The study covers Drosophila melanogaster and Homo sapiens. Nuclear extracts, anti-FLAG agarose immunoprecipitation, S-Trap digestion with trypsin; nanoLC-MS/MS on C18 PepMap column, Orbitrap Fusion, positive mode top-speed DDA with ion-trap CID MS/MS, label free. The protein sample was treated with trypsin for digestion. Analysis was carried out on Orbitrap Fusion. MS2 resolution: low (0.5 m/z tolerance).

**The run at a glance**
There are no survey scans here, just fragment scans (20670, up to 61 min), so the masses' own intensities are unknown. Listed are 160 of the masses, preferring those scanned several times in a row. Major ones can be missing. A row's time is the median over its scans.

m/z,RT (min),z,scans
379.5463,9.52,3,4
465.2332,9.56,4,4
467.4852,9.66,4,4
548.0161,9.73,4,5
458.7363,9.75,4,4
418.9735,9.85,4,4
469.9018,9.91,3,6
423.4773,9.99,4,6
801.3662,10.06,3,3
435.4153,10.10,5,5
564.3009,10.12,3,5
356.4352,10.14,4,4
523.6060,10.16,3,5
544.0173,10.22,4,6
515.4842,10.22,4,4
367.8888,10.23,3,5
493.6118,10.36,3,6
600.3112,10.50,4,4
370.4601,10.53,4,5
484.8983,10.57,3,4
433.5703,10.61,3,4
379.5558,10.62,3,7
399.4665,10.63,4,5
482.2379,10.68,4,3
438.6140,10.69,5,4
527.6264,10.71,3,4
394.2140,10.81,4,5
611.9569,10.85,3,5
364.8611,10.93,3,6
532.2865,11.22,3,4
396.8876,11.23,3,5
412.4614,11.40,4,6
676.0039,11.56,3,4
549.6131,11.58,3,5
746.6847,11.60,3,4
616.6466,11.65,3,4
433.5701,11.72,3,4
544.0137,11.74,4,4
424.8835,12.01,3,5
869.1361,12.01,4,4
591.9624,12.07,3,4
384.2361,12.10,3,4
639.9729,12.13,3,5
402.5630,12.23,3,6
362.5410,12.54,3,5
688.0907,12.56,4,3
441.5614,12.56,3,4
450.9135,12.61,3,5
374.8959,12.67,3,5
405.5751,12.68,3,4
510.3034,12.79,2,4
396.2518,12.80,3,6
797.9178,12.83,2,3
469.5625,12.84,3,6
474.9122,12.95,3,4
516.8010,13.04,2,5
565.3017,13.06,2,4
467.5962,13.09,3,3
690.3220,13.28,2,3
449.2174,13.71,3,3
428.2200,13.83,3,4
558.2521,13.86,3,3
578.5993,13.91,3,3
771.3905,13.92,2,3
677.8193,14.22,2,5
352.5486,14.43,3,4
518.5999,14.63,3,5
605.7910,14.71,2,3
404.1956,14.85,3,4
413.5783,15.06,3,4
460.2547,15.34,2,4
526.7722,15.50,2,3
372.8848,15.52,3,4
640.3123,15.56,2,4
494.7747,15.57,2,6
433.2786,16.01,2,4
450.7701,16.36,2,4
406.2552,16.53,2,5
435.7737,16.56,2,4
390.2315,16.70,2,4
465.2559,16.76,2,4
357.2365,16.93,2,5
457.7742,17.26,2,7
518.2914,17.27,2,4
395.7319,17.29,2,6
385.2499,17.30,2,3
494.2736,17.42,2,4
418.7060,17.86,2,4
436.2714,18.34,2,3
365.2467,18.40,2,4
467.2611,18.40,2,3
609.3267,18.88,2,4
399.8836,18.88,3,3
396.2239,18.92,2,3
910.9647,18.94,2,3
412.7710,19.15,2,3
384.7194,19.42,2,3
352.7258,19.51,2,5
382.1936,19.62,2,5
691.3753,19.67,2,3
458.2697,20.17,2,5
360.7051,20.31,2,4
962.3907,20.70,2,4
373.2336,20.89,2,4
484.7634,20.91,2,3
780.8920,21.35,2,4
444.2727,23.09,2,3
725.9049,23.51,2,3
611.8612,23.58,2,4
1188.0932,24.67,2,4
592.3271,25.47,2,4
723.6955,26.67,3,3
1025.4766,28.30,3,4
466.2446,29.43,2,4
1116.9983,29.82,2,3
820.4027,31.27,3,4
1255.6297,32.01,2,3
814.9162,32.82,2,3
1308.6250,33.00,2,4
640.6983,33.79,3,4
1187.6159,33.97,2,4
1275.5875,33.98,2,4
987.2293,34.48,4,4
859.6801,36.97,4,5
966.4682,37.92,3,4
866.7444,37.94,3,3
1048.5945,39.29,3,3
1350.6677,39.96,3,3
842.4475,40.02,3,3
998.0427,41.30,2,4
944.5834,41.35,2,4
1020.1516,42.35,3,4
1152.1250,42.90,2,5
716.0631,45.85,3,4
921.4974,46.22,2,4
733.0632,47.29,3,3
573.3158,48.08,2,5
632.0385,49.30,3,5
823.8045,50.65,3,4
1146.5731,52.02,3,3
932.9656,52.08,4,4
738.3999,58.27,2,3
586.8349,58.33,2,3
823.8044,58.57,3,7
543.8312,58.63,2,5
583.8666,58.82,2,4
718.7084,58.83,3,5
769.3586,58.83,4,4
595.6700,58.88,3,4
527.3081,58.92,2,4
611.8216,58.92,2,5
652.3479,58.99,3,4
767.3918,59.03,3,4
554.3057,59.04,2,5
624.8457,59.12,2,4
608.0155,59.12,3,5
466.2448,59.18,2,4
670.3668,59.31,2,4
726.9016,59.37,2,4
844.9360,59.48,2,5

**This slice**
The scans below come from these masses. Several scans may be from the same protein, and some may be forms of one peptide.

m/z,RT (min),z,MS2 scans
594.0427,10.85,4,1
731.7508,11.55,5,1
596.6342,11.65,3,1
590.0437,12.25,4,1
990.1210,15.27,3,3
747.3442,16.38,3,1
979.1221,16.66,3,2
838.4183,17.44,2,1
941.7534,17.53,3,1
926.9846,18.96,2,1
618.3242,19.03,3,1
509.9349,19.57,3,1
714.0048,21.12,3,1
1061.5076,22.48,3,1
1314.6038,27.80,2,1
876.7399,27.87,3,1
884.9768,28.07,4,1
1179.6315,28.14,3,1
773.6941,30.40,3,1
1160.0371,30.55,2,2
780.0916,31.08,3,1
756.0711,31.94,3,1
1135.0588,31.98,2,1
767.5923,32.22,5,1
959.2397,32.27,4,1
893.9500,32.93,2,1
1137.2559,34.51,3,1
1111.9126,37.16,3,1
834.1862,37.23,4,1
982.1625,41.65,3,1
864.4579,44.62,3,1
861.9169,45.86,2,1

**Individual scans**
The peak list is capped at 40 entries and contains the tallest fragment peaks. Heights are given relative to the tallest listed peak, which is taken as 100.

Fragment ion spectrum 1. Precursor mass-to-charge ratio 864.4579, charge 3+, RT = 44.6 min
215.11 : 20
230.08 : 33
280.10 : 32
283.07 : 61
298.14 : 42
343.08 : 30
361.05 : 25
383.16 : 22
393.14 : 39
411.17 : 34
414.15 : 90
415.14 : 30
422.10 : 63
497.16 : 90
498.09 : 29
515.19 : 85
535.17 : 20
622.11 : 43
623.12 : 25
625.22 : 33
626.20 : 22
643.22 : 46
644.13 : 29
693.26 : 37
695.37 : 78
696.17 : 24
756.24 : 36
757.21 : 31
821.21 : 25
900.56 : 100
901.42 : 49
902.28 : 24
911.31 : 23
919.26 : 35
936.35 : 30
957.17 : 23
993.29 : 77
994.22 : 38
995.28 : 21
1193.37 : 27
Interpretation: unidentified

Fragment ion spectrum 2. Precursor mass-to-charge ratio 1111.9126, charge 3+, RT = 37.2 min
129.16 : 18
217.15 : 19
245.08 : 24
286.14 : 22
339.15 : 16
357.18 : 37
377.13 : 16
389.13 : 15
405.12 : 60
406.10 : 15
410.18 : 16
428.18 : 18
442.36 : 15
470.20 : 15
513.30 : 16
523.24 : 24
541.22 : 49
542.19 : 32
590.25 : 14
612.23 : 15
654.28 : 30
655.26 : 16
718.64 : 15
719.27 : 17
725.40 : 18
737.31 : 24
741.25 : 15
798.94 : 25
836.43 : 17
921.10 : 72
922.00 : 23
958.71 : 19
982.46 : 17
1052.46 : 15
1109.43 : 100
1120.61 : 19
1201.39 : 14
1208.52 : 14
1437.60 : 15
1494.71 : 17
Interpretation: TAIALAIAQELGNKVPFC(cam)PMVGSEVFSNEIK
Reliability: almost certain
Source protein: RuvB-like helicase 1 (pont, Q9VH07)
Fragment matches:
286.14	b3
339.15	b4-H2O
357.18	b4
389.13	y3
470.20	b5
513.30	a6
523.24	b6-H2O
541.22	b6
590.25	y5
654.28	b7
655.26	b7 isotope
719.27	y6-H2O or y13^2+
725.40	b8
737.31	y6
798.94	y14^2+
836.43	y7
921.10	y16^2+
982.46	b10
1052.46	y9
1109.43	y10
1208.52	y11

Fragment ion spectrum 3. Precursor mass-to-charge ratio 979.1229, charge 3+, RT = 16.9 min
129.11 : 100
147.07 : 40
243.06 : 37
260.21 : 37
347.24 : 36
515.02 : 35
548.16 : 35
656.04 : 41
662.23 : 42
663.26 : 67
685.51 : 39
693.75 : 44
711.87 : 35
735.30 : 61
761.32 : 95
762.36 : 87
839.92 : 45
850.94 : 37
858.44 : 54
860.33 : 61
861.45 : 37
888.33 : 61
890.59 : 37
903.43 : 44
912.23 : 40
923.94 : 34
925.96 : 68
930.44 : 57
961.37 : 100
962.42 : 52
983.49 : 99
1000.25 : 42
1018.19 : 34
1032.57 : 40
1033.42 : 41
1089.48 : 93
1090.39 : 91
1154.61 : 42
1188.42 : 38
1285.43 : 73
Interpretation: KMPPC(cam)ATSADEAGSGGGSGGAGATVVNNSSLK
Reliability: highly likely
Source protein: non-specific serine/threonine protein kinase (Tlk, B7Z126)
Fragment matches:
147.07	y1
243.06	b2-NH3 or y2-NH3
260.21	y2
347.24	y3
548.16	y5
662.23	y6
761.32	y7
860.33	y8
861.45	y8 isotope
888.33	b20^2+
923.94	b21^2+
961.37	y9
962.42	y9 isotope
1089.48	y11
1188.42	b11

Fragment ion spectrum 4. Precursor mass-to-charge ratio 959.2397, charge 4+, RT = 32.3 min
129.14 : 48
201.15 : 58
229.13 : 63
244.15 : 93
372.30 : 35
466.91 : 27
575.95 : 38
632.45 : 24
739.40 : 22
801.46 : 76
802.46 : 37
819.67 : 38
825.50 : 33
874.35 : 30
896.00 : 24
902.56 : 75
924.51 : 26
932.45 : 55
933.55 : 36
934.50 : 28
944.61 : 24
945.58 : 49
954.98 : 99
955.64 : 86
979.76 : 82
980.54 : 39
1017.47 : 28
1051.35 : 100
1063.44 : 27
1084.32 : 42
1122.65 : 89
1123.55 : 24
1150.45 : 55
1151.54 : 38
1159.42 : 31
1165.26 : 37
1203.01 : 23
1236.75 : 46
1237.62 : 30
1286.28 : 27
Interpretation: EVIQDVTLHDLDVANARPQGGQDVLSMMGQLMKPK
Reliability: almost certain
Source protein: RuvB-like helicase 1 (pont, Q9VH07)
Fragment matches:
129.14	y1-H2O
201.15	a2
229.13	b2
244.15	y2
372.30	y3
466.91	y8^2+
575.95	b10^2+ or y10^2+
632.45	b11^2+ or y11^2+
739.40	b13^2+ or y13^2+
801.46	y7
802.46	y7 isotope
819.67	y23^3+
924.51	y17^2+
932.45	y8
933.55	y8 isotope
945.58	b17^2+
954.98	prec-H2O^4+
979.76	y27^3+
1017.47	y28^3+ or b9-H2O
1051.35	y19^2+
1063.44	y9
1150.45	y10 or b10
1165.26	y32^3+
1203.01	y33^3+
1236.75	b23^2+
1286.28	y24^2+ or b24^2+

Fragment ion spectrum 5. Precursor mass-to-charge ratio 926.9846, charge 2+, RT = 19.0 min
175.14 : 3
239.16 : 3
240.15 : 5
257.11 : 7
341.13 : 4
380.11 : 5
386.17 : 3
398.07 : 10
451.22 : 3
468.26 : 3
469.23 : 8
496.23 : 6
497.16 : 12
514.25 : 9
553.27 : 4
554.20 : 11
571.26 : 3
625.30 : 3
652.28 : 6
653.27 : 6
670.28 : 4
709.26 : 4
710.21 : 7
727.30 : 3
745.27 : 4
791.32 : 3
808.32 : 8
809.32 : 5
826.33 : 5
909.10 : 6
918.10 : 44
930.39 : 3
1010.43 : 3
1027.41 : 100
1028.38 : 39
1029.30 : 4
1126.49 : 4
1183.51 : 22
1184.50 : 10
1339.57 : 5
Interpretation: QQTGVGVGVPGGAGGNTAGLR
Reliability: highly likely
Source protein: non-specific serine/threonine protein kinase (Tlk, B7Z126)
Fragment matches:
175.14	y1
239.16	b2-H2O
240.15	b2-NH3
257.11	b2
341.13	b3-NH3
398.07	b4-NH3
496.23	b5-H2O
497.16	b5-NH3
514.25	b5
553.27	b6-H2O
554.20	b6-NH3
571.26	b6
652.28	b7-H2O
653.27	b7-NH3
709.26	b8-H2O
710.21	b8-NH3
745.27	y8
808.32	b9-H2O
826.33	b9
918.10	prec-H2O^2+
930.39	y11
1010.43	y12-NH3
1027.41	y12
1028.38	y12 isotope
1126.49	y13
1183.51	y14
1184.50	y14 isotope
1339.57	y16

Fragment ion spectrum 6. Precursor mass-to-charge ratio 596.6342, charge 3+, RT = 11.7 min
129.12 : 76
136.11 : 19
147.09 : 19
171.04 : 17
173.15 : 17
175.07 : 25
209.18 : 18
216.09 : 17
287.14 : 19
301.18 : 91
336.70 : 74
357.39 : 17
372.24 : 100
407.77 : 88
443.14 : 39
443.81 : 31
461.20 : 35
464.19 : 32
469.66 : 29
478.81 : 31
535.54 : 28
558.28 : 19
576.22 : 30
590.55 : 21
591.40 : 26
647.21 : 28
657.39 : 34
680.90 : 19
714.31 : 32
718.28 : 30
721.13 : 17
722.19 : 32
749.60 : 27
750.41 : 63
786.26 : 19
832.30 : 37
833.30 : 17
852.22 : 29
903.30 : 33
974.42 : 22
Interpretation: HAALAHAAAAANAADSAQR
Reliability: almost certain
Source protein: Uncharacterized protein, isoform I (Dmel\CG43736, M9PGK3)
Fragment matches:
175.07	y1
209.18	b2
301.18	b6^2+
336.70	b7^2+
372.24	b8^2+
407.77	b9^2+
461.20	y4
464.19	b5
469.66	b11-H2O^2+
478.81	b11^2+
535.54	b12^2+
576.22	y5
590.55	prec-H2O^3+
647.21	y6
718.28	y7
832.30	y8
833.30	y8 isotope
903.30	y9
974.42	y10

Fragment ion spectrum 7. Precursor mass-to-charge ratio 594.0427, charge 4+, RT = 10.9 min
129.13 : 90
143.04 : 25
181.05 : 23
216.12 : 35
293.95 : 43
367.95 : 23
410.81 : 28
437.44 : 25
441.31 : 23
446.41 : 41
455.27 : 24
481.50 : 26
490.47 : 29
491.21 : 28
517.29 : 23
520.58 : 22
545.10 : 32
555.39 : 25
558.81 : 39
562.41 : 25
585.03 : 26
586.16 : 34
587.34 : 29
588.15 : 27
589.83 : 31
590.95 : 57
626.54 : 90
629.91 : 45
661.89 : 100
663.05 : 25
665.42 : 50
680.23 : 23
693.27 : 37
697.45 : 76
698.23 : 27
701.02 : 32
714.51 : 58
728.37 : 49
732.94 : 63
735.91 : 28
Interpretation: SQQQHAASAAAAAATAHQQHLM(ox)K
Reliability: highly likely
Source protein: Uncharacterized protein, isoform I (Dmel\CG43736, M9PGK3)
Fragment matches:
129.13	y1-H2O
216.12	b2
293.95	y2
455.27	b9^2+ or b4-NH3
491.21	b10^2+
517.29	b11-H2O^2+
555.39	y9^2+
589.83	prec-H2O^4+
590.95	y10^2+
626.54	y11^2+
661.89	y12^2+
680.23	b6
697.45	y13^2+
732.94	y14^2+

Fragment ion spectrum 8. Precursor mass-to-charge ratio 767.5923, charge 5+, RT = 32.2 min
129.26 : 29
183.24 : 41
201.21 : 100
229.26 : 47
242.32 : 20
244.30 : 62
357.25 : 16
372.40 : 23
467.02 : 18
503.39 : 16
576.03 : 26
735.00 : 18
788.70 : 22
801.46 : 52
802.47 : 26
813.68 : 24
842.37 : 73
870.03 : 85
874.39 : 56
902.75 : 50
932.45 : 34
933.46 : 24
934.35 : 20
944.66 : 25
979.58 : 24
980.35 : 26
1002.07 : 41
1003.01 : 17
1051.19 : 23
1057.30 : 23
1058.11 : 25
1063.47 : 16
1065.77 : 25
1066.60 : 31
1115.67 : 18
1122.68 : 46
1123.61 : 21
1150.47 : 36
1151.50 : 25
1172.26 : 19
The same neutral mass as scan 4, in a different charge state and at about the same time. Shared peaks include that scan's y2, y3, y7, y8, y8^2+, y9, y19^2+ and y27^3+.
Interpretation: EVIQDVTLHDLDVANARPQGGQDVLSMMGQLMKPK
Reliability: highly likely
Source protein: RuvB-like helicase 1 (pont, Q9VH07)
Fragment matches:
201.21	a2
229.26	b2
244.30	y2
372.40	y3
467.02	y8^2+
503.39	y4
576.03	b10^2+ or y10^2+
801.46	y7
802.47	y7 isotope
932.45	y8
933.46	y8 isotope
979.58	y27^3+
1051.19	y19^2+
1058.11	b19^2+
1063.47	y9
1122.68	y31^3+ or a10
1150.47	y10 or b10

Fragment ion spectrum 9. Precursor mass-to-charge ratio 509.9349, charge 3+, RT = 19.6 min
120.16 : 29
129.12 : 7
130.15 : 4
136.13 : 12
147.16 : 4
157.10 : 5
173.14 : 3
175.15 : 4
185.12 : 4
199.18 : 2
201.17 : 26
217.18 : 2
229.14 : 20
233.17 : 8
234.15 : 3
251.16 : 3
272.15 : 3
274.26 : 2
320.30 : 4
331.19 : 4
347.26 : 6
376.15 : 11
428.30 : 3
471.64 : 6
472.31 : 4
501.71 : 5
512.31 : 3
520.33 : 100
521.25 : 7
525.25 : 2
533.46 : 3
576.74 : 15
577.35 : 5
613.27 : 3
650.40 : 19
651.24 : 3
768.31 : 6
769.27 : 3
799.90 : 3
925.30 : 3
Interpretation: DLFIPSSENPRPR
Reliability: almost certain
Source protein: LD23158p (Dmel\CG2247, Q9VYW5)
Fragment matches:
120.16	F immonium
157.10	y1-H2O
175.15	y1
201.17	a2
229.14	b2
272.15	y2
320.30	y5^2+
376.15	b3
520.33	y9^2+
525.25	y4
576.74	y10^2+
650.40	y11^2+
768.31	y6
769.27	y6 isotope

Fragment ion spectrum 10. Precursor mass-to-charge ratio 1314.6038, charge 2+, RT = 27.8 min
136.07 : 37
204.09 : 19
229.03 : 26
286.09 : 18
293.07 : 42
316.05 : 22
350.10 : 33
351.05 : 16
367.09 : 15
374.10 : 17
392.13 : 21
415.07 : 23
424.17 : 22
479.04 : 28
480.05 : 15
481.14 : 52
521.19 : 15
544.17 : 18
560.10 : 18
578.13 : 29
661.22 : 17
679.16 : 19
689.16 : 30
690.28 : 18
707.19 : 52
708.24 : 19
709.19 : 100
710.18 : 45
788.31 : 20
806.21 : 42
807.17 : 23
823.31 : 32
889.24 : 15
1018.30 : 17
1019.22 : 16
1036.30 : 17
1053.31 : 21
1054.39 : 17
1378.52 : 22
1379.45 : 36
Interpretation: EVYEGEVTELTPVETENPMGGYGK
Reliability: almost certain
Source protein: RuvB-like helicase 1 (pont, Q9VH07)
Fragment matches:
136.07	Y immonium
204.09	y2
229.03	b2
350.10	y3-NH3
367.09	y3
374.10	b3-H2O
392.13	b3
424.17	y4
481.14	y5
521.19	b4
560.10	b5-H2O
578.13	b5
679.16	a6
689.16	b6-H2O
707.19	b6
708.24	b6 isotope
709.19	y7
710.18	y7 isotope
788.31	b7-H2O
806.21	b7
807.17	b7 isotope
823.31	y8
889.24	b8-H2O
1018.30	b9-H2O
1036.30	b9
1053.31	y10
1054.39	y10 isotope
1378.52	y13

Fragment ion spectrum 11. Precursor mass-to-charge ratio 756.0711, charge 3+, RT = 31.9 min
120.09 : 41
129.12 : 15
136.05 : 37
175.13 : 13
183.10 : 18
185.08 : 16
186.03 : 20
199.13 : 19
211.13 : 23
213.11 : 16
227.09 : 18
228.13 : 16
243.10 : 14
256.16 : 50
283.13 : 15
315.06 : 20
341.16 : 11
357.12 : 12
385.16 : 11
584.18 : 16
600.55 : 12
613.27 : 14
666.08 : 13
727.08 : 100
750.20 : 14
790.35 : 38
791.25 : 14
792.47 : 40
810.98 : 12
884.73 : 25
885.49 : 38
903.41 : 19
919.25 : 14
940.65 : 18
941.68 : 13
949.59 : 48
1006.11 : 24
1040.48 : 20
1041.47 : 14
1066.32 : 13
Interpretation: AALLEGQMPSVEHLNQLLFR
Reliability: highly likely
Source protein: GM09415p (CG4853, Q95S44)
Fragment matches:
120.09	F immonium
175.13	y1
256.16	b3
341.16	a4
727.08	y12^2+
750.20	prec-H2O^3+
790.35	y6
791.25	y6 isotope
792.47	y13^2+
884.73	y15^2+
903.41	y7
949.59	y16^2+
1006.11	y17^2+
1040.48	y8
1041.47	y8 isotope

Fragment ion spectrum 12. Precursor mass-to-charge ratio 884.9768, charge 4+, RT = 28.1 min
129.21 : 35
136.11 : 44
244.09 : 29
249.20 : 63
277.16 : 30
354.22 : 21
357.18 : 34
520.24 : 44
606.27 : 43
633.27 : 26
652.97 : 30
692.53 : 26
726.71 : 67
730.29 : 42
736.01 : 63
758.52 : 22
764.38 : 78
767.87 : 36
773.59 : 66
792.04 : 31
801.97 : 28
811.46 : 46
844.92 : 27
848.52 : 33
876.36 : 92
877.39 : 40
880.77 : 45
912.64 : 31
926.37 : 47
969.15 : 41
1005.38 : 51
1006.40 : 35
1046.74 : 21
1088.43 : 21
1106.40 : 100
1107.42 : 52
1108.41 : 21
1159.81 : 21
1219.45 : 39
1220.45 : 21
Interpretation: YLNEIKPPVIHYDLKPGNILLTEGNVC(cam)GEIK
Reliability: almost certain
Source protein: non-specific serine/threonine protein kinase (Tlk, B7Z126)
Fragment matches:
136.11	Y immonium
249.20	a2
277.16	b2
520.24	b4
606.27	y5
633.27	b5
652.97	b11^2+
736.01	b19^3+
773.59	b20^3+
792.04	b13^2+
811.46	b21^3+
844.92	b22^3+
876.36	y8
877.39	y8 isotope
880.77	prec-H2O^4+
912.64	b15^2+
926.37	y25^3+
969.15	y26^3+ or y18-H2O^2+
1005.38	y9
1006.40	y9 isotope
1046.74	b18^2+
1088.43	y10-H2O
1106.40	y10
1107.42	y10 isotope
1159.81	b20^2+
1219.45	y11
1220.45	y11 isotope

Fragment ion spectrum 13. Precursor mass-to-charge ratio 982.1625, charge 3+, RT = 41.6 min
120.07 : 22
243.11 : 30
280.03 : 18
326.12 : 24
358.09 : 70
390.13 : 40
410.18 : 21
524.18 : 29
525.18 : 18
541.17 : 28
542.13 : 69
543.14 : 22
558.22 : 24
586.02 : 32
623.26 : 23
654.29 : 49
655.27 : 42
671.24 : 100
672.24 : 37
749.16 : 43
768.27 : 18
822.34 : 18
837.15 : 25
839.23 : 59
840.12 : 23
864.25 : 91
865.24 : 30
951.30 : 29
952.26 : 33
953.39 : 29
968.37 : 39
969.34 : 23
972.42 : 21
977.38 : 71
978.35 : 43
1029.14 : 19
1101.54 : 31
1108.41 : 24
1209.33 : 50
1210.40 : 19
Interpretation: QNFPALPSLPLDTDLITMLDYNNPNK
Reliability: almost certain
Source protein: Uncharacterized protein, isoform I (Dmel\CG43736, M9PGK3)
Fragment matches:
120.07	F immonium
243.11	b2 or y2-H2O
358.09	y3
390.13	b3
541.17	b5-NH3
558.22	b5
586.02	y5
671.24	b6
672.24	b6 isotope
749.16	y6
768.27	b7
864.25	y7
865.24	y7 isotope
951.30	b9-NH3
968.37	b9
969.34	b9 isotope
977.38	y8
978.35	y8 isotope
1108.41	y9
1209.33	y10
1210.40	y10 isotope

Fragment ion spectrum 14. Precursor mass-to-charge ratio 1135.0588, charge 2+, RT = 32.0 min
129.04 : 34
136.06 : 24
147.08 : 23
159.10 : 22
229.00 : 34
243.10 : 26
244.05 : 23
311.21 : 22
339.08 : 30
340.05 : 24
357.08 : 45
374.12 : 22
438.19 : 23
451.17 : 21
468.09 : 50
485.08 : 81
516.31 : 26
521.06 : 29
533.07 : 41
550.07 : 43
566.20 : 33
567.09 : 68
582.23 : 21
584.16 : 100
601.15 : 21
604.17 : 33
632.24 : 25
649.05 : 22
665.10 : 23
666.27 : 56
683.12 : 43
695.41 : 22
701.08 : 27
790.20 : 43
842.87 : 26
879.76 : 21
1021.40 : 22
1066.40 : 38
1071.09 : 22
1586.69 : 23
Interpretation: NNQQVVPLFYFEGETENLK
Reliability: almost certain
Source protein: Uncharacterized protein, isoform I (Dmel\CG43736, M9PGK3)
Fragment matches:
129.04	y1-H2O
136.06	Y immonium
147.08	y1
229.00	b2
243.10	y2-NH3
339.08	b3-H2O
357.08	b3
374.12	y3
468.09	b4-NH3
485.08	b4
566.20	b5-H2O
567.09	b5-NH3
584.16	b5
604.17	y5
665.10	b6-H2O
666.27	b6-NH3
683.12	b6
790.20	y7
1021.40	y17^2+
1066.40	y9
1586.69	y13

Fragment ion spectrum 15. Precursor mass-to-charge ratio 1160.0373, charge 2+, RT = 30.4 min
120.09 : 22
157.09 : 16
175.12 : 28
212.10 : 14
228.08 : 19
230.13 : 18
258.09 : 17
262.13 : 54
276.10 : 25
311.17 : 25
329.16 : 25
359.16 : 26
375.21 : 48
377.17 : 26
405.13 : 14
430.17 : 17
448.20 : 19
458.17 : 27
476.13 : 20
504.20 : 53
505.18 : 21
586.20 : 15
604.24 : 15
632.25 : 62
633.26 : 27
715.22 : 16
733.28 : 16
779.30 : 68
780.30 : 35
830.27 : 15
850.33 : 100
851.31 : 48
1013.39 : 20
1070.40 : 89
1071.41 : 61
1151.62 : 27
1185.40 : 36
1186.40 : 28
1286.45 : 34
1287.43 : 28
Interpretation: VGATFQENWTDGYAFQELSR
Reliability: almost certain
Source protein: non-specific serine/threonine protein kinase (Tlk, B7Z126)
Fragment matches:
120.09	F immonium
157.09	b2
175.12	y1
228.08	b3
262.13	y2
311.17	b4-H2O
329.16	b4
375.21	y3
448.20	a5
458.17	b5-H2O
476.13	b5
504.20	y4
505.18	y4 isotope
586.20	b6-H2O
604.24	b6
632.25	y5
633.26	y5 isotope
715.22	b7-H2O
733.28	b7
779.30	y6
780.30	y6 isotope
830.27	b8-NH3
850.33	y7
851.31	y7 isotope
1013.39	y8
1070.40	y9
1071.41	y9 isotope
1185.40	y10
1186.40	y10 isotope
1286.45	y11
1287.43	y11 isotope

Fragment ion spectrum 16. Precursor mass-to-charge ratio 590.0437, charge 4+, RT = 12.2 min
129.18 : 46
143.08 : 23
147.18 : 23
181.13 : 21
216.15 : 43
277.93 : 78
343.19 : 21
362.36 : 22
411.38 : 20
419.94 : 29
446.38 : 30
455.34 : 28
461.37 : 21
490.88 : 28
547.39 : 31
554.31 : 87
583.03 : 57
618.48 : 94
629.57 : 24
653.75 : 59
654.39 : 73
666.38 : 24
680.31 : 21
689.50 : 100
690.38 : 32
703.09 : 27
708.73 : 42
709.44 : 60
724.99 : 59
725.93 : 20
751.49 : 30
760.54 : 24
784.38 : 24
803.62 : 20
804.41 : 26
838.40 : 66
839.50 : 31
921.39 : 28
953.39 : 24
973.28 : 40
Relative to scan 7, the neutral mass is about 16.00 Da lighter. Recurring here: that scan's b2, b6 and b10^2+. Moved by the same mass, divided by the ion's charge: that scan's y2 to 277.93, y9^2+ to 547.39, y10^2+ to 583.03, y11^2+ to 618.48, y12^2+ to 653.75.
Interpretation: SQQQHAASAAAAAATAHQQHLMK
Reliability: almost certain
Source protein: Uncharacterized protein, isoform I (Dmel\CG43736, M9PGK3)
Fragment matches:
129.18	y1-H2O
147.18	y1
216.15	b2
277.93	y2
419.94	b8^2+
455.34	b9^2+ or b4-NH3
461.37	y7^2+
490.88	b10^2+
547.39	y9^2+
583.03	y10^2+
618.48	y11^2+
629.57	y19^3+
653.75	y12^2+
680.31	b6
689.50	y13^2+
724.99	y14^2+
751.49	b7 or y15-H2O^2+
760.54	y15^2+
784.38	y6
804.41	y16^2+
838.40	b8
921.39	y7

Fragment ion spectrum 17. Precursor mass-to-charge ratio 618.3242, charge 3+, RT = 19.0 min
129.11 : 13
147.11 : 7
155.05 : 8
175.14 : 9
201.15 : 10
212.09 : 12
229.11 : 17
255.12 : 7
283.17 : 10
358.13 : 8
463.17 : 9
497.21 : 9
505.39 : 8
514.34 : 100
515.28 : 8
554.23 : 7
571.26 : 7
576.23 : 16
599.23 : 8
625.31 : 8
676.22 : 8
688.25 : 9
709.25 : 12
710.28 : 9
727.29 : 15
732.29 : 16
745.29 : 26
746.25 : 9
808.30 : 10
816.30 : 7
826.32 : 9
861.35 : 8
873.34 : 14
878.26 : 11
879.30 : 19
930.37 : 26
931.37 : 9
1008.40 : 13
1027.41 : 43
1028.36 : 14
The same neutral mass as scan 5, at another charge and at about the same time. Shared peaks include that scan's b6, b9, y1, y8, y11 and y12.
Interpretation: QQTGVGVGVPGGAGGNTAGLR
Reliability: almost certain
Source protein: non-specific serine/threonine protein kinase (Tlk, B7Z126)
Fragment matches:
129.11	b2^2+
175.14	y1
229.11	a2
358.13	b3
497.21	b5-NH3
505.39	y12-H2O^2+
514.34	y12^2+
554.23	b6-NH3
571.26	b6
688.25	y7
709.25	b8-H2O
727.29	b8
745.29	y8
746.25	y8 isotope
808.30	b9-H2O
816.30	y9
826.32	b9
873.34	y10
930.37	y11
931.37	y11 isotope
1027.41	y12
1028.36	y12 isotope

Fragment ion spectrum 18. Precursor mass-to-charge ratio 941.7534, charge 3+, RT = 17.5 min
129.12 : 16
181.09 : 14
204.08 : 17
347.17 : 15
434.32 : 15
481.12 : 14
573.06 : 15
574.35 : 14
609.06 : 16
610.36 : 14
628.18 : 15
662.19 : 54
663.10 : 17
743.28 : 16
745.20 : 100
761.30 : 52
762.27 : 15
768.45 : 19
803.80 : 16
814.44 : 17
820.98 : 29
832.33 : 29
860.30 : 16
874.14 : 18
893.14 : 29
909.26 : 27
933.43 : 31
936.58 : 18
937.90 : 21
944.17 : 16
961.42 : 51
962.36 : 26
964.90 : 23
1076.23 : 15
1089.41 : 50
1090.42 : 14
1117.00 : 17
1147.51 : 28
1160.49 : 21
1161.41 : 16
Compared with scan 3, the neutral mass is about 112.11 Da lighter. Shared peaks include that scan's y3, y6, y7, y8, y9 and y11. Moved by the same mass: that scan's b11 to 1076.23 (b10 here).
Interpretation: M(ox)PPC(cam)ATSADEAGSGGGSGGAGATVVNNSSLK
Reliability: highly likely
Source protein: non-specific serine/threonine protein kinase (Tlk, B7Z126)
Fragment matches:
347.17	y3
434.32	y4
481.12	y9^2+
573.06	b5
574.35	b11^2+
662.19	y6
663.10	y6 isotope
743.28	y7-H2O or b7-H2O
761.30	y7
762.27	y7 isotope
803.80	b18^2+
832.33	b8 or b19^2+
860.30	y8
874.14	y21^2+
961.42	y9
962.36	y9 isotope
1076.23	b10
1089.41	y11
1090.42	y11 isotope
1117.00	y26-H2O^2+
1147.51	b11
1160.49	y12

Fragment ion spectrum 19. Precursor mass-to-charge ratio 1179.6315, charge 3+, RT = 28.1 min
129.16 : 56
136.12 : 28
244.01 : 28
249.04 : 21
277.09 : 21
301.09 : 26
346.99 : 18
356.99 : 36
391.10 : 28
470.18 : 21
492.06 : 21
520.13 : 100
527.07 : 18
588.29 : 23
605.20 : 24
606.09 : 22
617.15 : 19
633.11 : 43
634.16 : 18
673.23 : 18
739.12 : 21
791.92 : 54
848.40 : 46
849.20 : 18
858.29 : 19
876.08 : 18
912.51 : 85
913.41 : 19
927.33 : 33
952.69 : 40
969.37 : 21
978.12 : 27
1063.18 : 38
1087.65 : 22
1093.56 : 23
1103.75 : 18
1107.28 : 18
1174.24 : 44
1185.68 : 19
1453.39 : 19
Same neutral mass as scan 12, in a different charge state and at about the same time. Recurring here: that scan's b2, b4, b5, b13^2+ and b15^2+.
Interpretation: YLNEIKPPVIHYDLKPGNILLTEGNVC(cam)GEIK
Reliability: highly likely
Source protein: non-specific serine/threonine protein kinase (Tlk, B7Z126)
Fragment matches:
249.04	a2
277.09	b2
391.10	b3
492.06	a4
520.13	b4
588.29	y5-H2O
605.20	a5
633.11	b5
634.16	b5 isotope
791.92	b13^2+
848.40	b14^2+
858.29	b7 or y8-H2O
912.51	b15^2+
978.12	y18^2+ or b26^3+
1185.68	y21^2+

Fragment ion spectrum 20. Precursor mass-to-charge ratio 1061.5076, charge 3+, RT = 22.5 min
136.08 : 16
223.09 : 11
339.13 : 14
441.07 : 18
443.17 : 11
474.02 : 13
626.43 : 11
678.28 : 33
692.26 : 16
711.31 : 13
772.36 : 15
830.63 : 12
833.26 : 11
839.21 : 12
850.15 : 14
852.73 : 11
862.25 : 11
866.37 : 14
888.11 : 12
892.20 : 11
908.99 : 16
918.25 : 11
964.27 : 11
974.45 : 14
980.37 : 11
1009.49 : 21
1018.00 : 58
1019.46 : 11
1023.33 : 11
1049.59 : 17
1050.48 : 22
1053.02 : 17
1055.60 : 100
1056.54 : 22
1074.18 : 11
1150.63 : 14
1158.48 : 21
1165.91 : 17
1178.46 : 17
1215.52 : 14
Interpretation: QPYSYNNPAISMSSVNNHSGGGGNAPPPLVR
Reliability: highly likely
Source protein: Uncharacterized protein, isoform I (Dmel\CG43736, M9PGK3)
Fragment matches:
136.08	Y immonium
678.28	y6
772.36	y16^2+
908.99	y19^2+
964.27	b8
974.45	y20^2+
1018.00	y21^2+
1055.60	prec-H2O^3+
1158.48	y24^2+
1178.46	y13
1215.52	y25^2+

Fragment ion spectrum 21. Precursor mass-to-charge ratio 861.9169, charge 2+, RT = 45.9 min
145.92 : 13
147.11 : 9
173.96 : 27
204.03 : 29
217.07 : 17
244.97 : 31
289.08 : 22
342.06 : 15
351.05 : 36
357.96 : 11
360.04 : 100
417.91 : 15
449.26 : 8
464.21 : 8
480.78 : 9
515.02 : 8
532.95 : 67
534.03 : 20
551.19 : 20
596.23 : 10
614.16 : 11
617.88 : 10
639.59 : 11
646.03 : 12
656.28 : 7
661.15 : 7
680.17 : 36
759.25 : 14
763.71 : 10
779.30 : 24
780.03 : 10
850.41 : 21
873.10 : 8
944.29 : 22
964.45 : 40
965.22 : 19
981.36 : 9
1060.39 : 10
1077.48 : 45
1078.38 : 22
Interpretation: (ac)-MDEDILNAVESLFGK
Reliability: almost certain
Source protein: GM09415p (CG4853, Q95S44)
Fragment matches:
145.92	a1
173.96	b1
204.03	y2
289.08	b2
351.05	y3
417.91	b3
464.21	y4
515.02	b4-H2O
532.95	b4
534.03	b4 isotope
551.19	y5
596.23	y11^2+
646.03	b5
680.17	y6
759.25	b6
779.30	y7
850.41	y8
944.29	b8
964.45	y9
1060.39	y10-NH3
1077.48	y10
1078.38	y10 isotope

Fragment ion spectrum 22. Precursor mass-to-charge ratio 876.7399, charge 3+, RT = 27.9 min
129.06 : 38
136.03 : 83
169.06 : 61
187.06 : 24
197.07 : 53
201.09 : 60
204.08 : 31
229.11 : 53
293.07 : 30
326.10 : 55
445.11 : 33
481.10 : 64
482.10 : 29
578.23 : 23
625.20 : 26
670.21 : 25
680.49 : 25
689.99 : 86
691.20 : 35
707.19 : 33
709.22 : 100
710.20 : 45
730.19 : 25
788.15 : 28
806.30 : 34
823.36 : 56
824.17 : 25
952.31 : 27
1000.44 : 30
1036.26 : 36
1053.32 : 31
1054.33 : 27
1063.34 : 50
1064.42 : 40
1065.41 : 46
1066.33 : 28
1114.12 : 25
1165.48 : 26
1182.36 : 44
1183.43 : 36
Same neutral mass as scan 10, at another charge and at about the same time. Shared peaks include that scan's b6, b7, b9, y2, y5, y7, y8 and y10.
Interpretation: EVYEGEVTELTPVETENPMGGYGK
Reliability: almost certain
Source protein: RuvB-like helicase 1 (pont, Q9VH07)
Fragment matches:
129.06	y1-H2O
136.03	Y immonium
187.06	y2-NH3
201.09	a2
204.08	y2
229.11	b2
481.10	y5
578.23	b5
689.99	y13^2+
707.19	b6
709.22	y7
710.20	y7 isotope
806.30	b7
823.36	y8
824.17	y8 isotope
952.31	y9
1000.44	b18-H2O^2+ or b18-NH3^2+
1036.26	b9
1053.32	y10
1065.41	b19-H2O^2+
1165.48	y11-NH3
1182.36	y11
1183.43	y11 isotope

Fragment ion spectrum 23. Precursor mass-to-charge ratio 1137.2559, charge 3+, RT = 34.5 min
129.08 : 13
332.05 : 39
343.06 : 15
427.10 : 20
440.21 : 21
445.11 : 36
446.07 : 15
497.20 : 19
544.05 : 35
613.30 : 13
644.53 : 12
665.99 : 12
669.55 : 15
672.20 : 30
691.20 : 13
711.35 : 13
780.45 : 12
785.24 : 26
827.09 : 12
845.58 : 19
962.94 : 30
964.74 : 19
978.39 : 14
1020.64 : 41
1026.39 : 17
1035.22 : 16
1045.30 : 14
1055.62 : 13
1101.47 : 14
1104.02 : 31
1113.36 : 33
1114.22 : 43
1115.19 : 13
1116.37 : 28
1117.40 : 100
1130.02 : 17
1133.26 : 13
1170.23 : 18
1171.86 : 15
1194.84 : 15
Interpretation: (ac)-ASEDVQITSVIDANGQSLPLHGNSLGGPLGPPVK
Reliability: highly likely
Source protein: Uncharacterized protein, isoform I (Dmel\CG43736, M9PGK3)
Fragment matches:
129.08	y1-H2O
343.06	y3
427.10	b4-H2O
440.21	y4
445.11	b4
497.20	y5
544.05	b5
672.20	b6
785.24	b7
827.09	y17^2+
962.94	y20^2+
1055.62	y22^2+
1104.02	y23-H2O^2+
1113.36	y23^2+
1194.84	b23^2+

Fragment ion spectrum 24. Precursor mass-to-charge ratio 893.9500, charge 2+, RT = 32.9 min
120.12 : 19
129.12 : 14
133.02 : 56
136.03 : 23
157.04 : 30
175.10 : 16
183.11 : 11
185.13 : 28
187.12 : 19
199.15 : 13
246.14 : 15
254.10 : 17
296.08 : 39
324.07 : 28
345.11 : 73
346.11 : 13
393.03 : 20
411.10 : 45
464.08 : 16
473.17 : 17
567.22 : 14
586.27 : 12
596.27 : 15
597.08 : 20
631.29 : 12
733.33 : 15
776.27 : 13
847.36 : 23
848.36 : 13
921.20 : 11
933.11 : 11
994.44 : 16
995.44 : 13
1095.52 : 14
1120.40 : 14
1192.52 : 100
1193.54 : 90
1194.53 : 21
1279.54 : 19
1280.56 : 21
Interpretation: AIC(cam)YSPTFNFLNLAR
Reliability: almost certain
Source protein: LD23158p (Dmel\CG2247, Q9VYW5)
Fragment matches:
120.12	F immonium
136.03	Y immonium
157.04	a2 or y1-H2O
175.10	y1
185.13	b2
246.14	y2
345.11	b3
473.17	y4
567.22	a5
586.27	y5
631.29	y11-H2O^2+
733.33	y6
847.36	y7
848.36	y7 isotope
994.44	y8
1095.52	y9
1192.52	y10
1193.54	y10 isotope
1279.54	y11

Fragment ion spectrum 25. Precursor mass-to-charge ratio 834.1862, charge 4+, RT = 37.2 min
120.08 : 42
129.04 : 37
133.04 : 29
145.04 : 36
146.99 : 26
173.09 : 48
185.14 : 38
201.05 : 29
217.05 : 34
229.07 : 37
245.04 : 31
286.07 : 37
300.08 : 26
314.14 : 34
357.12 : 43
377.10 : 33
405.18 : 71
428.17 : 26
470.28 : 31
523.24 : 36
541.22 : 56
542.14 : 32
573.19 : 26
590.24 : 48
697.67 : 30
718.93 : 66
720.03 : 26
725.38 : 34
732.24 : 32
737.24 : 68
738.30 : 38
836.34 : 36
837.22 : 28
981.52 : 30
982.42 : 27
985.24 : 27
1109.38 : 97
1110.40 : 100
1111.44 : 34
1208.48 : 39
Same neutral mass as scan 2, at another charge and at about the same time. The peaks in common include that scan's b5, b6, b8, y5, y6, y7, y10 and y11.
Interpretation: TAIALAIAQELGNKVPFC(cam)PMVGSEVFSNEIK
Reliability: almost certain
Source protein: RuvB-like helicase 1 (pont, Q9VH07)
Fragment matches:
120.08	F immonium
129.04	y1-H2O
145.04	a2
146.99	y1
173.09	b2
286.07	b3
357.12	b4
470.28	b5
523.24	b6-H2O
541.22	b6
573.19	y5-NH3
590.24	y5
718.93	y13^2+
725.38	b8
737.24	y6
738.30	y6 isotope
836.34	y7
1109.38	y10
1208.48	y11

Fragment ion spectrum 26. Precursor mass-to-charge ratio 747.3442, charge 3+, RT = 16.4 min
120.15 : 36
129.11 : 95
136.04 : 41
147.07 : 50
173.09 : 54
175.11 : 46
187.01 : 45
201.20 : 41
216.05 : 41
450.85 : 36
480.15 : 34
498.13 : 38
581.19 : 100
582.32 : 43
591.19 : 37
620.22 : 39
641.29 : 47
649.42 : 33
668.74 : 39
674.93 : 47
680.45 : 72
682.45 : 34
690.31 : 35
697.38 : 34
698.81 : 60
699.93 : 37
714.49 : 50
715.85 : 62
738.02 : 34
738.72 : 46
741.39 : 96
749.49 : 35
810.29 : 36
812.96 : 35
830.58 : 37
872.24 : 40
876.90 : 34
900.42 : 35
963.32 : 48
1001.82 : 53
Interpretation: EAEGEMYKDKDTYVTAAYR
Reliability: highly likely
Source protein: FI21110p1 (Dmel\CG15747, Q9VYE3)
Fragment matches:
136.04	Y immonium
173.09	a2
175.11	y1
201.20	b2
480.15	y4
581.19	y5
582.32	y5 isotope
591.19	b10^2+
680.45	y6
715.85	y12^2+
741.39	prec-H2O^3+
810.29	b7
830.58	b14^2+

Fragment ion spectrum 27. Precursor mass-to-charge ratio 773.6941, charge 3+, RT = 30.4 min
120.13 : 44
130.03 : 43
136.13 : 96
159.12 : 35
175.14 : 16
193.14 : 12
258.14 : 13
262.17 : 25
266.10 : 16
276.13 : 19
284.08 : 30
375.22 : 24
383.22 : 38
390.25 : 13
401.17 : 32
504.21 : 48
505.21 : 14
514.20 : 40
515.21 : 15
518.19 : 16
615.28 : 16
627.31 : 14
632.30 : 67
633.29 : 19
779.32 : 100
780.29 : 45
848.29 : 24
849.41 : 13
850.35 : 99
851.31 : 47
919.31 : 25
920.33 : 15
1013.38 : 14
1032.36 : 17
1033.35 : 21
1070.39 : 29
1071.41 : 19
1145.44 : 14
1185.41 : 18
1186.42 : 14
The same neutral mass as scan 15, at another charge and at about the same time. Shared peaks include scan 15's y3, y4, y5, y6, y7, y8, y9 and y10.
Interpretation: VGATFQENWTDGYAFQELSR
Reliability: almost certain
Source protein: non-specific serine/threonine protein kinase (Tlk, B7Z126)
Fragment matches:
120.13	F immonium
136.13	Y immonium
159.12	W immonium
175.14	y1
262.17	y2
375.22	y3
390.25	y6^2+
504.21	y4
505.21	y4 isotope
615.28	y5-NH3
632.30	y5
633.29	y5 isotope
779.32	y6
780.29	y6 isotope
850.35	y7
851.31	y7 isotope
1013.38	y8
1033.35	b9
1070.39	y9
1071.41	y9 isotope
1185.41	y10
1186.42	y10 isotope

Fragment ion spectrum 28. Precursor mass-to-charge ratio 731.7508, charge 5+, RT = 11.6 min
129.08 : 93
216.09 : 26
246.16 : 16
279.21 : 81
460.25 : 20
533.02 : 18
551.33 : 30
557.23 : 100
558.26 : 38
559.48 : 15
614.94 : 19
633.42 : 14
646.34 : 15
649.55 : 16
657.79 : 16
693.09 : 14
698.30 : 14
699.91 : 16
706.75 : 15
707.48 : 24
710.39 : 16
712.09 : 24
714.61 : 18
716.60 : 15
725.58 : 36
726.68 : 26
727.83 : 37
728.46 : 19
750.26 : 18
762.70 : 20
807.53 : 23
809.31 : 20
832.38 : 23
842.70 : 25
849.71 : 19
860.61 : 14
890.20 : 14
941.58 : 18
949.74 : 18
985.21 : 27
Interpretation: SKGSESEKPGNGAPESAAATEKNEKPDDDAVPPSTR at M+1
Reliability: highly likely
Source protein: LD09503p (CG4877, Q95RV6)
Fragment matches:
216.09	b2
279.21	y5^2+
460.25	y4
551.33	b11^2+
557.23	y5
558.26	y5 isotope
649.55	y12^2+
710.39	y7-NH3
807.53	b17^2+
809.31	y23^3+
842.70	b18^2+ or y8

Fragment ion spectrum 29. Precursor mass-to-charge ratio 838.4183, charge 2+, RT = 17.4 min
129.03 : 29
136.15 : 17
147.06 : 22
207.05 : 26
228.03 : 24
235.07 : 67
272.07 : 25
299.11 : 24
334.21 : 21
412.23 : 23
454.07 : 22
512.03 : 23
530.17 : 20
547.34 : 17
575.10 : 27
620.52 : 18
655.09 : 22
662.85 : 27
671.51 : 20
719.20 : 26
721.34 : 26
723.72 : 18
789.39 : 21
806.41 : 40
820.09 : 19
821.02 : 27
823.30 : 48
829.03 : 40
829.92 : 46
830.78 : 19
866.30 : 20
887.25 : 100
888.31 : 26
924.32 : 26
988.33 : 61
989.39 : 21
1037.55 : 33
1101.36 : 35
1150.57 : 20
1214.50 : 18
Interpretation: YAVQLLTPAHQM(ox)C(cam)K
Reliability: almost certain
Source protein: RuvB-like helicase 1 (pont, Q9VH07)
Fragment matches:
129.03	y1-H2O
147.06	y1
207.05	a2
235.07	b2
334.21	b3
454.07	y3
575.10	b5
662.85	y11-H2O^2+
719.20	y5
721.34	y12^2+
789.39	b7
829.03	prec-H2O^2+
887.25	y7
888.31	y7 isotope
988.33	y8
989.39	y8 isotope
1101.36	y9
1214.50	y10

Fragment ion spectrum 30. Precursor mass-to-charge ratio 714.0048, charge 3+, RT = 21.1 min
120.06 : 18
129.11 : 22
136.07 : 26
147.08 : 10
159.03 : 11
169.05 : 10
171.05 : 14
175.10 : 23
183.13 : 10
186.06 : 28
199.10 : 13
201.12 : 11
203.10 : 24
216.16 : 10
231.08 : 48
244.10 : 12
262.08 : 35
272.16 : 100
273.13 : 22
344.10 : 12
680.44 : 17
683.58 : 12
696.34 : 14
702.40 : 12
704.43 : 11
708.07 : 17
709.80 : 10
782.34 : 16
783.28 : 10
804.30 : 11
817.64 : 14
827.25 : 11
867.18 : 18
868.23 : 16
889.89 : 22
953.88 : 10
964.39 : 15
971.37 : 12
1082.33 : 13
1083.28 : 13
Interpretation: TPYGQSNLSDLC(cam)ALDKDSR
Reliability: highly likely
Source protein: LD47540p (l(2)k09848, Q7K4B2)
Fragment matches:
136.07	Y immonium
171.05	a2
175.10	y1
199.10	b2
244.10	y2-H2O
262.08	y2
344.10	b3-H2O
680.44	y18^3+
704.43	b13^2+
708.07	prec-H2O^3+
804.30	y7
889.89	y16^2+
964.39	y8
971.37	y17^2+

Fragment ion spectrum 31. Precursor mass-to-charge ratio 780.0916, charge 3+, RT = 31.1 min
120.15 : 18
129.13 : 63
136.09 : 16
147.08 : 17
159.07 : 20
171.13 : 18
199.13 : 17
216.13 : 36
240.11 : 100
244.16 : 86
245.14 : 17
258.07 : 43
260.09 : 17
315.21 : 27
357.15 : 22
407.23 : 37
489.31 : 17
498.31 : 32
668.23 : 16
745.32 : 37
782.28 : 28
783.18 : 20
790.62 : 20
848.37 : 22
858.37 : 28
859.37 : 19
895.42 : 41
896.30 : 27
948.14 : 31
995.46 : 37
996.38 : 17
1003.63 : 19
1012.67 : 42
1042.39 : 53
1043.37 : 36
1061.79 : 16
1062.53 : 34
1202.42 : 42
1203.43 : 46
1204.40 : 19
Interpretation: SKVESLDSLGDLVHLTELNIR
Reliability: highly likely
Source protein: LD23158p (Dmel\CG2247, Q9VYW5)
Fragment matches:
199.13	b2-NH3
216.13	b2
258.07	y4^2+
315.21	b3
498.31	y13^3+ or y8^2+
745.32	y6
790.62	y14^2+
848.37	y15^2+ or b16^2+
858.37	y7
859.37	y7 isotope
948.14	y17^2+
995.46	y8
996.38	y8 isotope
1003.63	y18-H2O^2+
1012.67	y18^2+
1062.53	y19^2+

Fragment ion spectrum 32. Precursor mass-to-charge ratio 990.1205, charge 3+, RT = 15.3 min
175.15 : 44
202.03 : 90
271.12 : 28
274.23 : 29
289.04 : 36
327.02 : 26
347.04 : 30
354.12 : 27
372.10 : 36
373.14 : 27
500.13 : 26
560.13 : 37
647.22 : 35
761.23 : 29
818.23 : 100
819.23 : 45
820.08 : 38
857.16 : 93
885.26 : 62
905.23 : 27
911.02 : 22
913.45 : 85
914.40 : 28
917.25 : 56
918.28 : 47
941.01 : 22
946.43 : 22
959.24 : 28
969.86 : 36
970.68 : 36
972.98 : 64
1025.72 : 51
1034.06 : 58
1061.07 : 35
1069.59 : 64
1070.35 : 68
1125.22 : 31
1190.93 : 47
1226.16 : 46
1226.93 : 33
Interpretation: SNSTQANQAQLLHN(deam)GGGGSGGNVGNSGGVGDR
Reliability: more likely than not
Alternative assignments: SNSTQANQAQLLHNGGGGSGGN(deam)VGNSGGVGDR - less likely
Source protein: non-specific serine/threonine protein kinase (Tlk, B7Z126)
Fragment matches, taking the likeliest candidate:
175.15	y1
202.03	b2
271.12	b3-H2O
289.04	b3
347.04	y3
372.10	b4-H2O
500.13	b5-H2O
560.13	y6
647.22	y7
761.23	y8
818.23	y9
819.23	y9 isotope
857.16	y20^2+
913.45	y21^2+
917.25	y10
941.01	b20^2+
969.86	y22^2+ or b21^2+
1034.06	y23^2+
1069.59	y24^2+
1190.93	y26^2+
1226.16	y27^2+

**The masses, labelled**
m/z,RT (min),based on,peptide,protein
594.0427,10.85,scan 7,SQQQHAASAAAAAATAHQQHLM(ox)K,"Uncharacterized protein, isoform I (M9PGK3)"
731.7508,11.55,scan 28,SKGSESEKPGNGAPESAAATEKNEKPDDDAVPPSTR at M+1,LD09503p (Q95RV6)
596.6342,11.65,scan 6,HAALAHAAAAANAADSAQR,"Uncharacterized protein, isoform I (M9PGK3)"
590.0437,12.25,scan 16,SQQQHAASAAAAAATAHQQHLMK,"Uncharacterized protein, isoform I (M9PGK3)"
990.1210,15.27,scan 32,SNSTQANQAQLLHN(deam)GGGGSGGNVGNSGGVGDR (site uncertain),Tlk
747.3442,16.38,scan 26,EAEGEMYKDKDTYVTAAYR,FI21110p1 (Q9VYE3)
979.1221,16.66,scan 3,KMPPC(cam)ATSADEAGSGGGSGGAGATVVNNSSLK,Tlk
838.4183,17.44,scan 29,YAVQLLTPAHQM(ox)C(cam)K,pont
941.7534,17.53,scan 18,M(ox)PPC(cam)ATSADEAGSGGGSGGAGATVVNNSSLK,Tlk
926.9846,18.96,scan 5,QQTGVGVGVPGGAGGNTAGLR,Tlk
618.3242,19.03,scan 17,QQTGVGVGVPGGAGGNTAGLR,Tlk
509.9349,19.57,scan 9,DLFIPSSENPRPR,LD23158p (Q9VYW5)
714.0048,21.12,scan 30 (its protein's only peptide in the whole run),TPYGQSNLSDLC(cam)ALDKDSR,LD47540p (Q7K4B2) (rests on one peptide)
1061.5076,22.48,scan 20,QPYSYNNPAISMSSVNNHSGGGGNAPPPLVR,"Uncharacterized protein, isoform I (M9PGK3)"
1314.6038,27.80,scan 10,EVYEGEVTELTPVETENPMGGYGK,pont
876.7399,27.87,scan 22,EVYEGEVTELTPVETENPMGGYGK,pont
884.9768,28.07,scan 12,YLNEIKPPVIHYDLKPGNILLTEGNVC(cam)GEIK,Tlk
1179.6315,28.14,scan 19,YLNEIKPPVIHYDLKPGNILLTEGNVC(cam)GEIK,Tlk
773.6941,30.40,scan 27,VGATFQENWTDGYAFQELSR,Tlk
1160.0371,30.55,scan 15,VGATFQENWTDGYAFQELSR,Tlk
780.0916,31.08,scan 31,SKVESLDSLGDLVHLTELNIR,LD23158p (Q9VYW5)
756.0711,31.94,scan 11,AALLEGQMPSVEHLNQLLFR,GM09415p (Q95S44)
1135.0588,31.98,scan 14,NNQQVVPLFYFEGETENLK,"Uncharacterized protein, isoform I (M9PGK3)"
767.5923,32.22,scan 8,EVIQDVTLHDLDVANARPQGGQDVLSMMGQLMKPK,pont
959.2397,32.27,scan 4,EVIQDVTLHDLDVANARPQGGQDVLSMMGQLMKPK,pont
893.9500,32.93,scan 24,AIC(cam)YSPTFNFLNLAR,LD23158p (Q9VYW5)
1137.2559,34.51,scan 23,(ac)-ASEDVQITSVIDANGQSLPLHGNSLGGPLGPPVK,"Uncharacterized protein, isoform I (M9PGK3)"
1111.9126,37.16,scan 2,TAIALAIAQELGNKVPFC(cam)PMVGSEVFSNEIK,pont
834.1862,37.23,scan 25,TAIALAIAQELGNKVPFC(cam)PMVGSEVFSNEIK,pont
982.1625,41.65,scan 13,QNFPALPSLPLDTDLITMLDYNNPNK,"Uncharacterized protein, isoform I (M9PGK3)"
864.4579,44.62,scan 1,unknown,-
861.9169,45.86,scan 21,(ac)-MDEDILNAVESLFGK,GM09415p (Q95S44)

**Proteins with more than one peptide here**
- Scans 2, 4, 8, 10, 22, 25 and 29: 4 peptides of RuvB-like helicase 1 (pont, Q9VH07). These scans cover residues 77-107, 129-152, 233-267 and 405-418 of its 456 residues.
- Scans 3, 5, 12, 15, 17, 18, 19, 27 and 32: 6 peptides of non-specific serine/threonine protein kinase (Tlk, B7Z126). These scans cover residues 458-489, 562-582, 877-896, 1019-1050 and 1268-1298 of its 1489 residues.
- Scans 6, 7, 13, 14, 16, 20 and 23: 6 peptides of Uncharacterized protein, isoform I (Dmel\CG43736, M9PGK3). These scans cover residues 2-35, 286-304, 434-456, 563-593, 802-827 and 1221-1239 of its 1367 residues.
- Scans 9, 24 and 31: 3 peptides of LD23158p (Dmel\CG2247, Q9VYW5). These scans cover residues 377-389, 761-775 and 792-812 of its 1048 residues.
- Scans 11 and 21: 2 peptides of GM09415p (CG4853, Q95S44). These scans cover residues 1-15 and 56-75 of its 709 residues.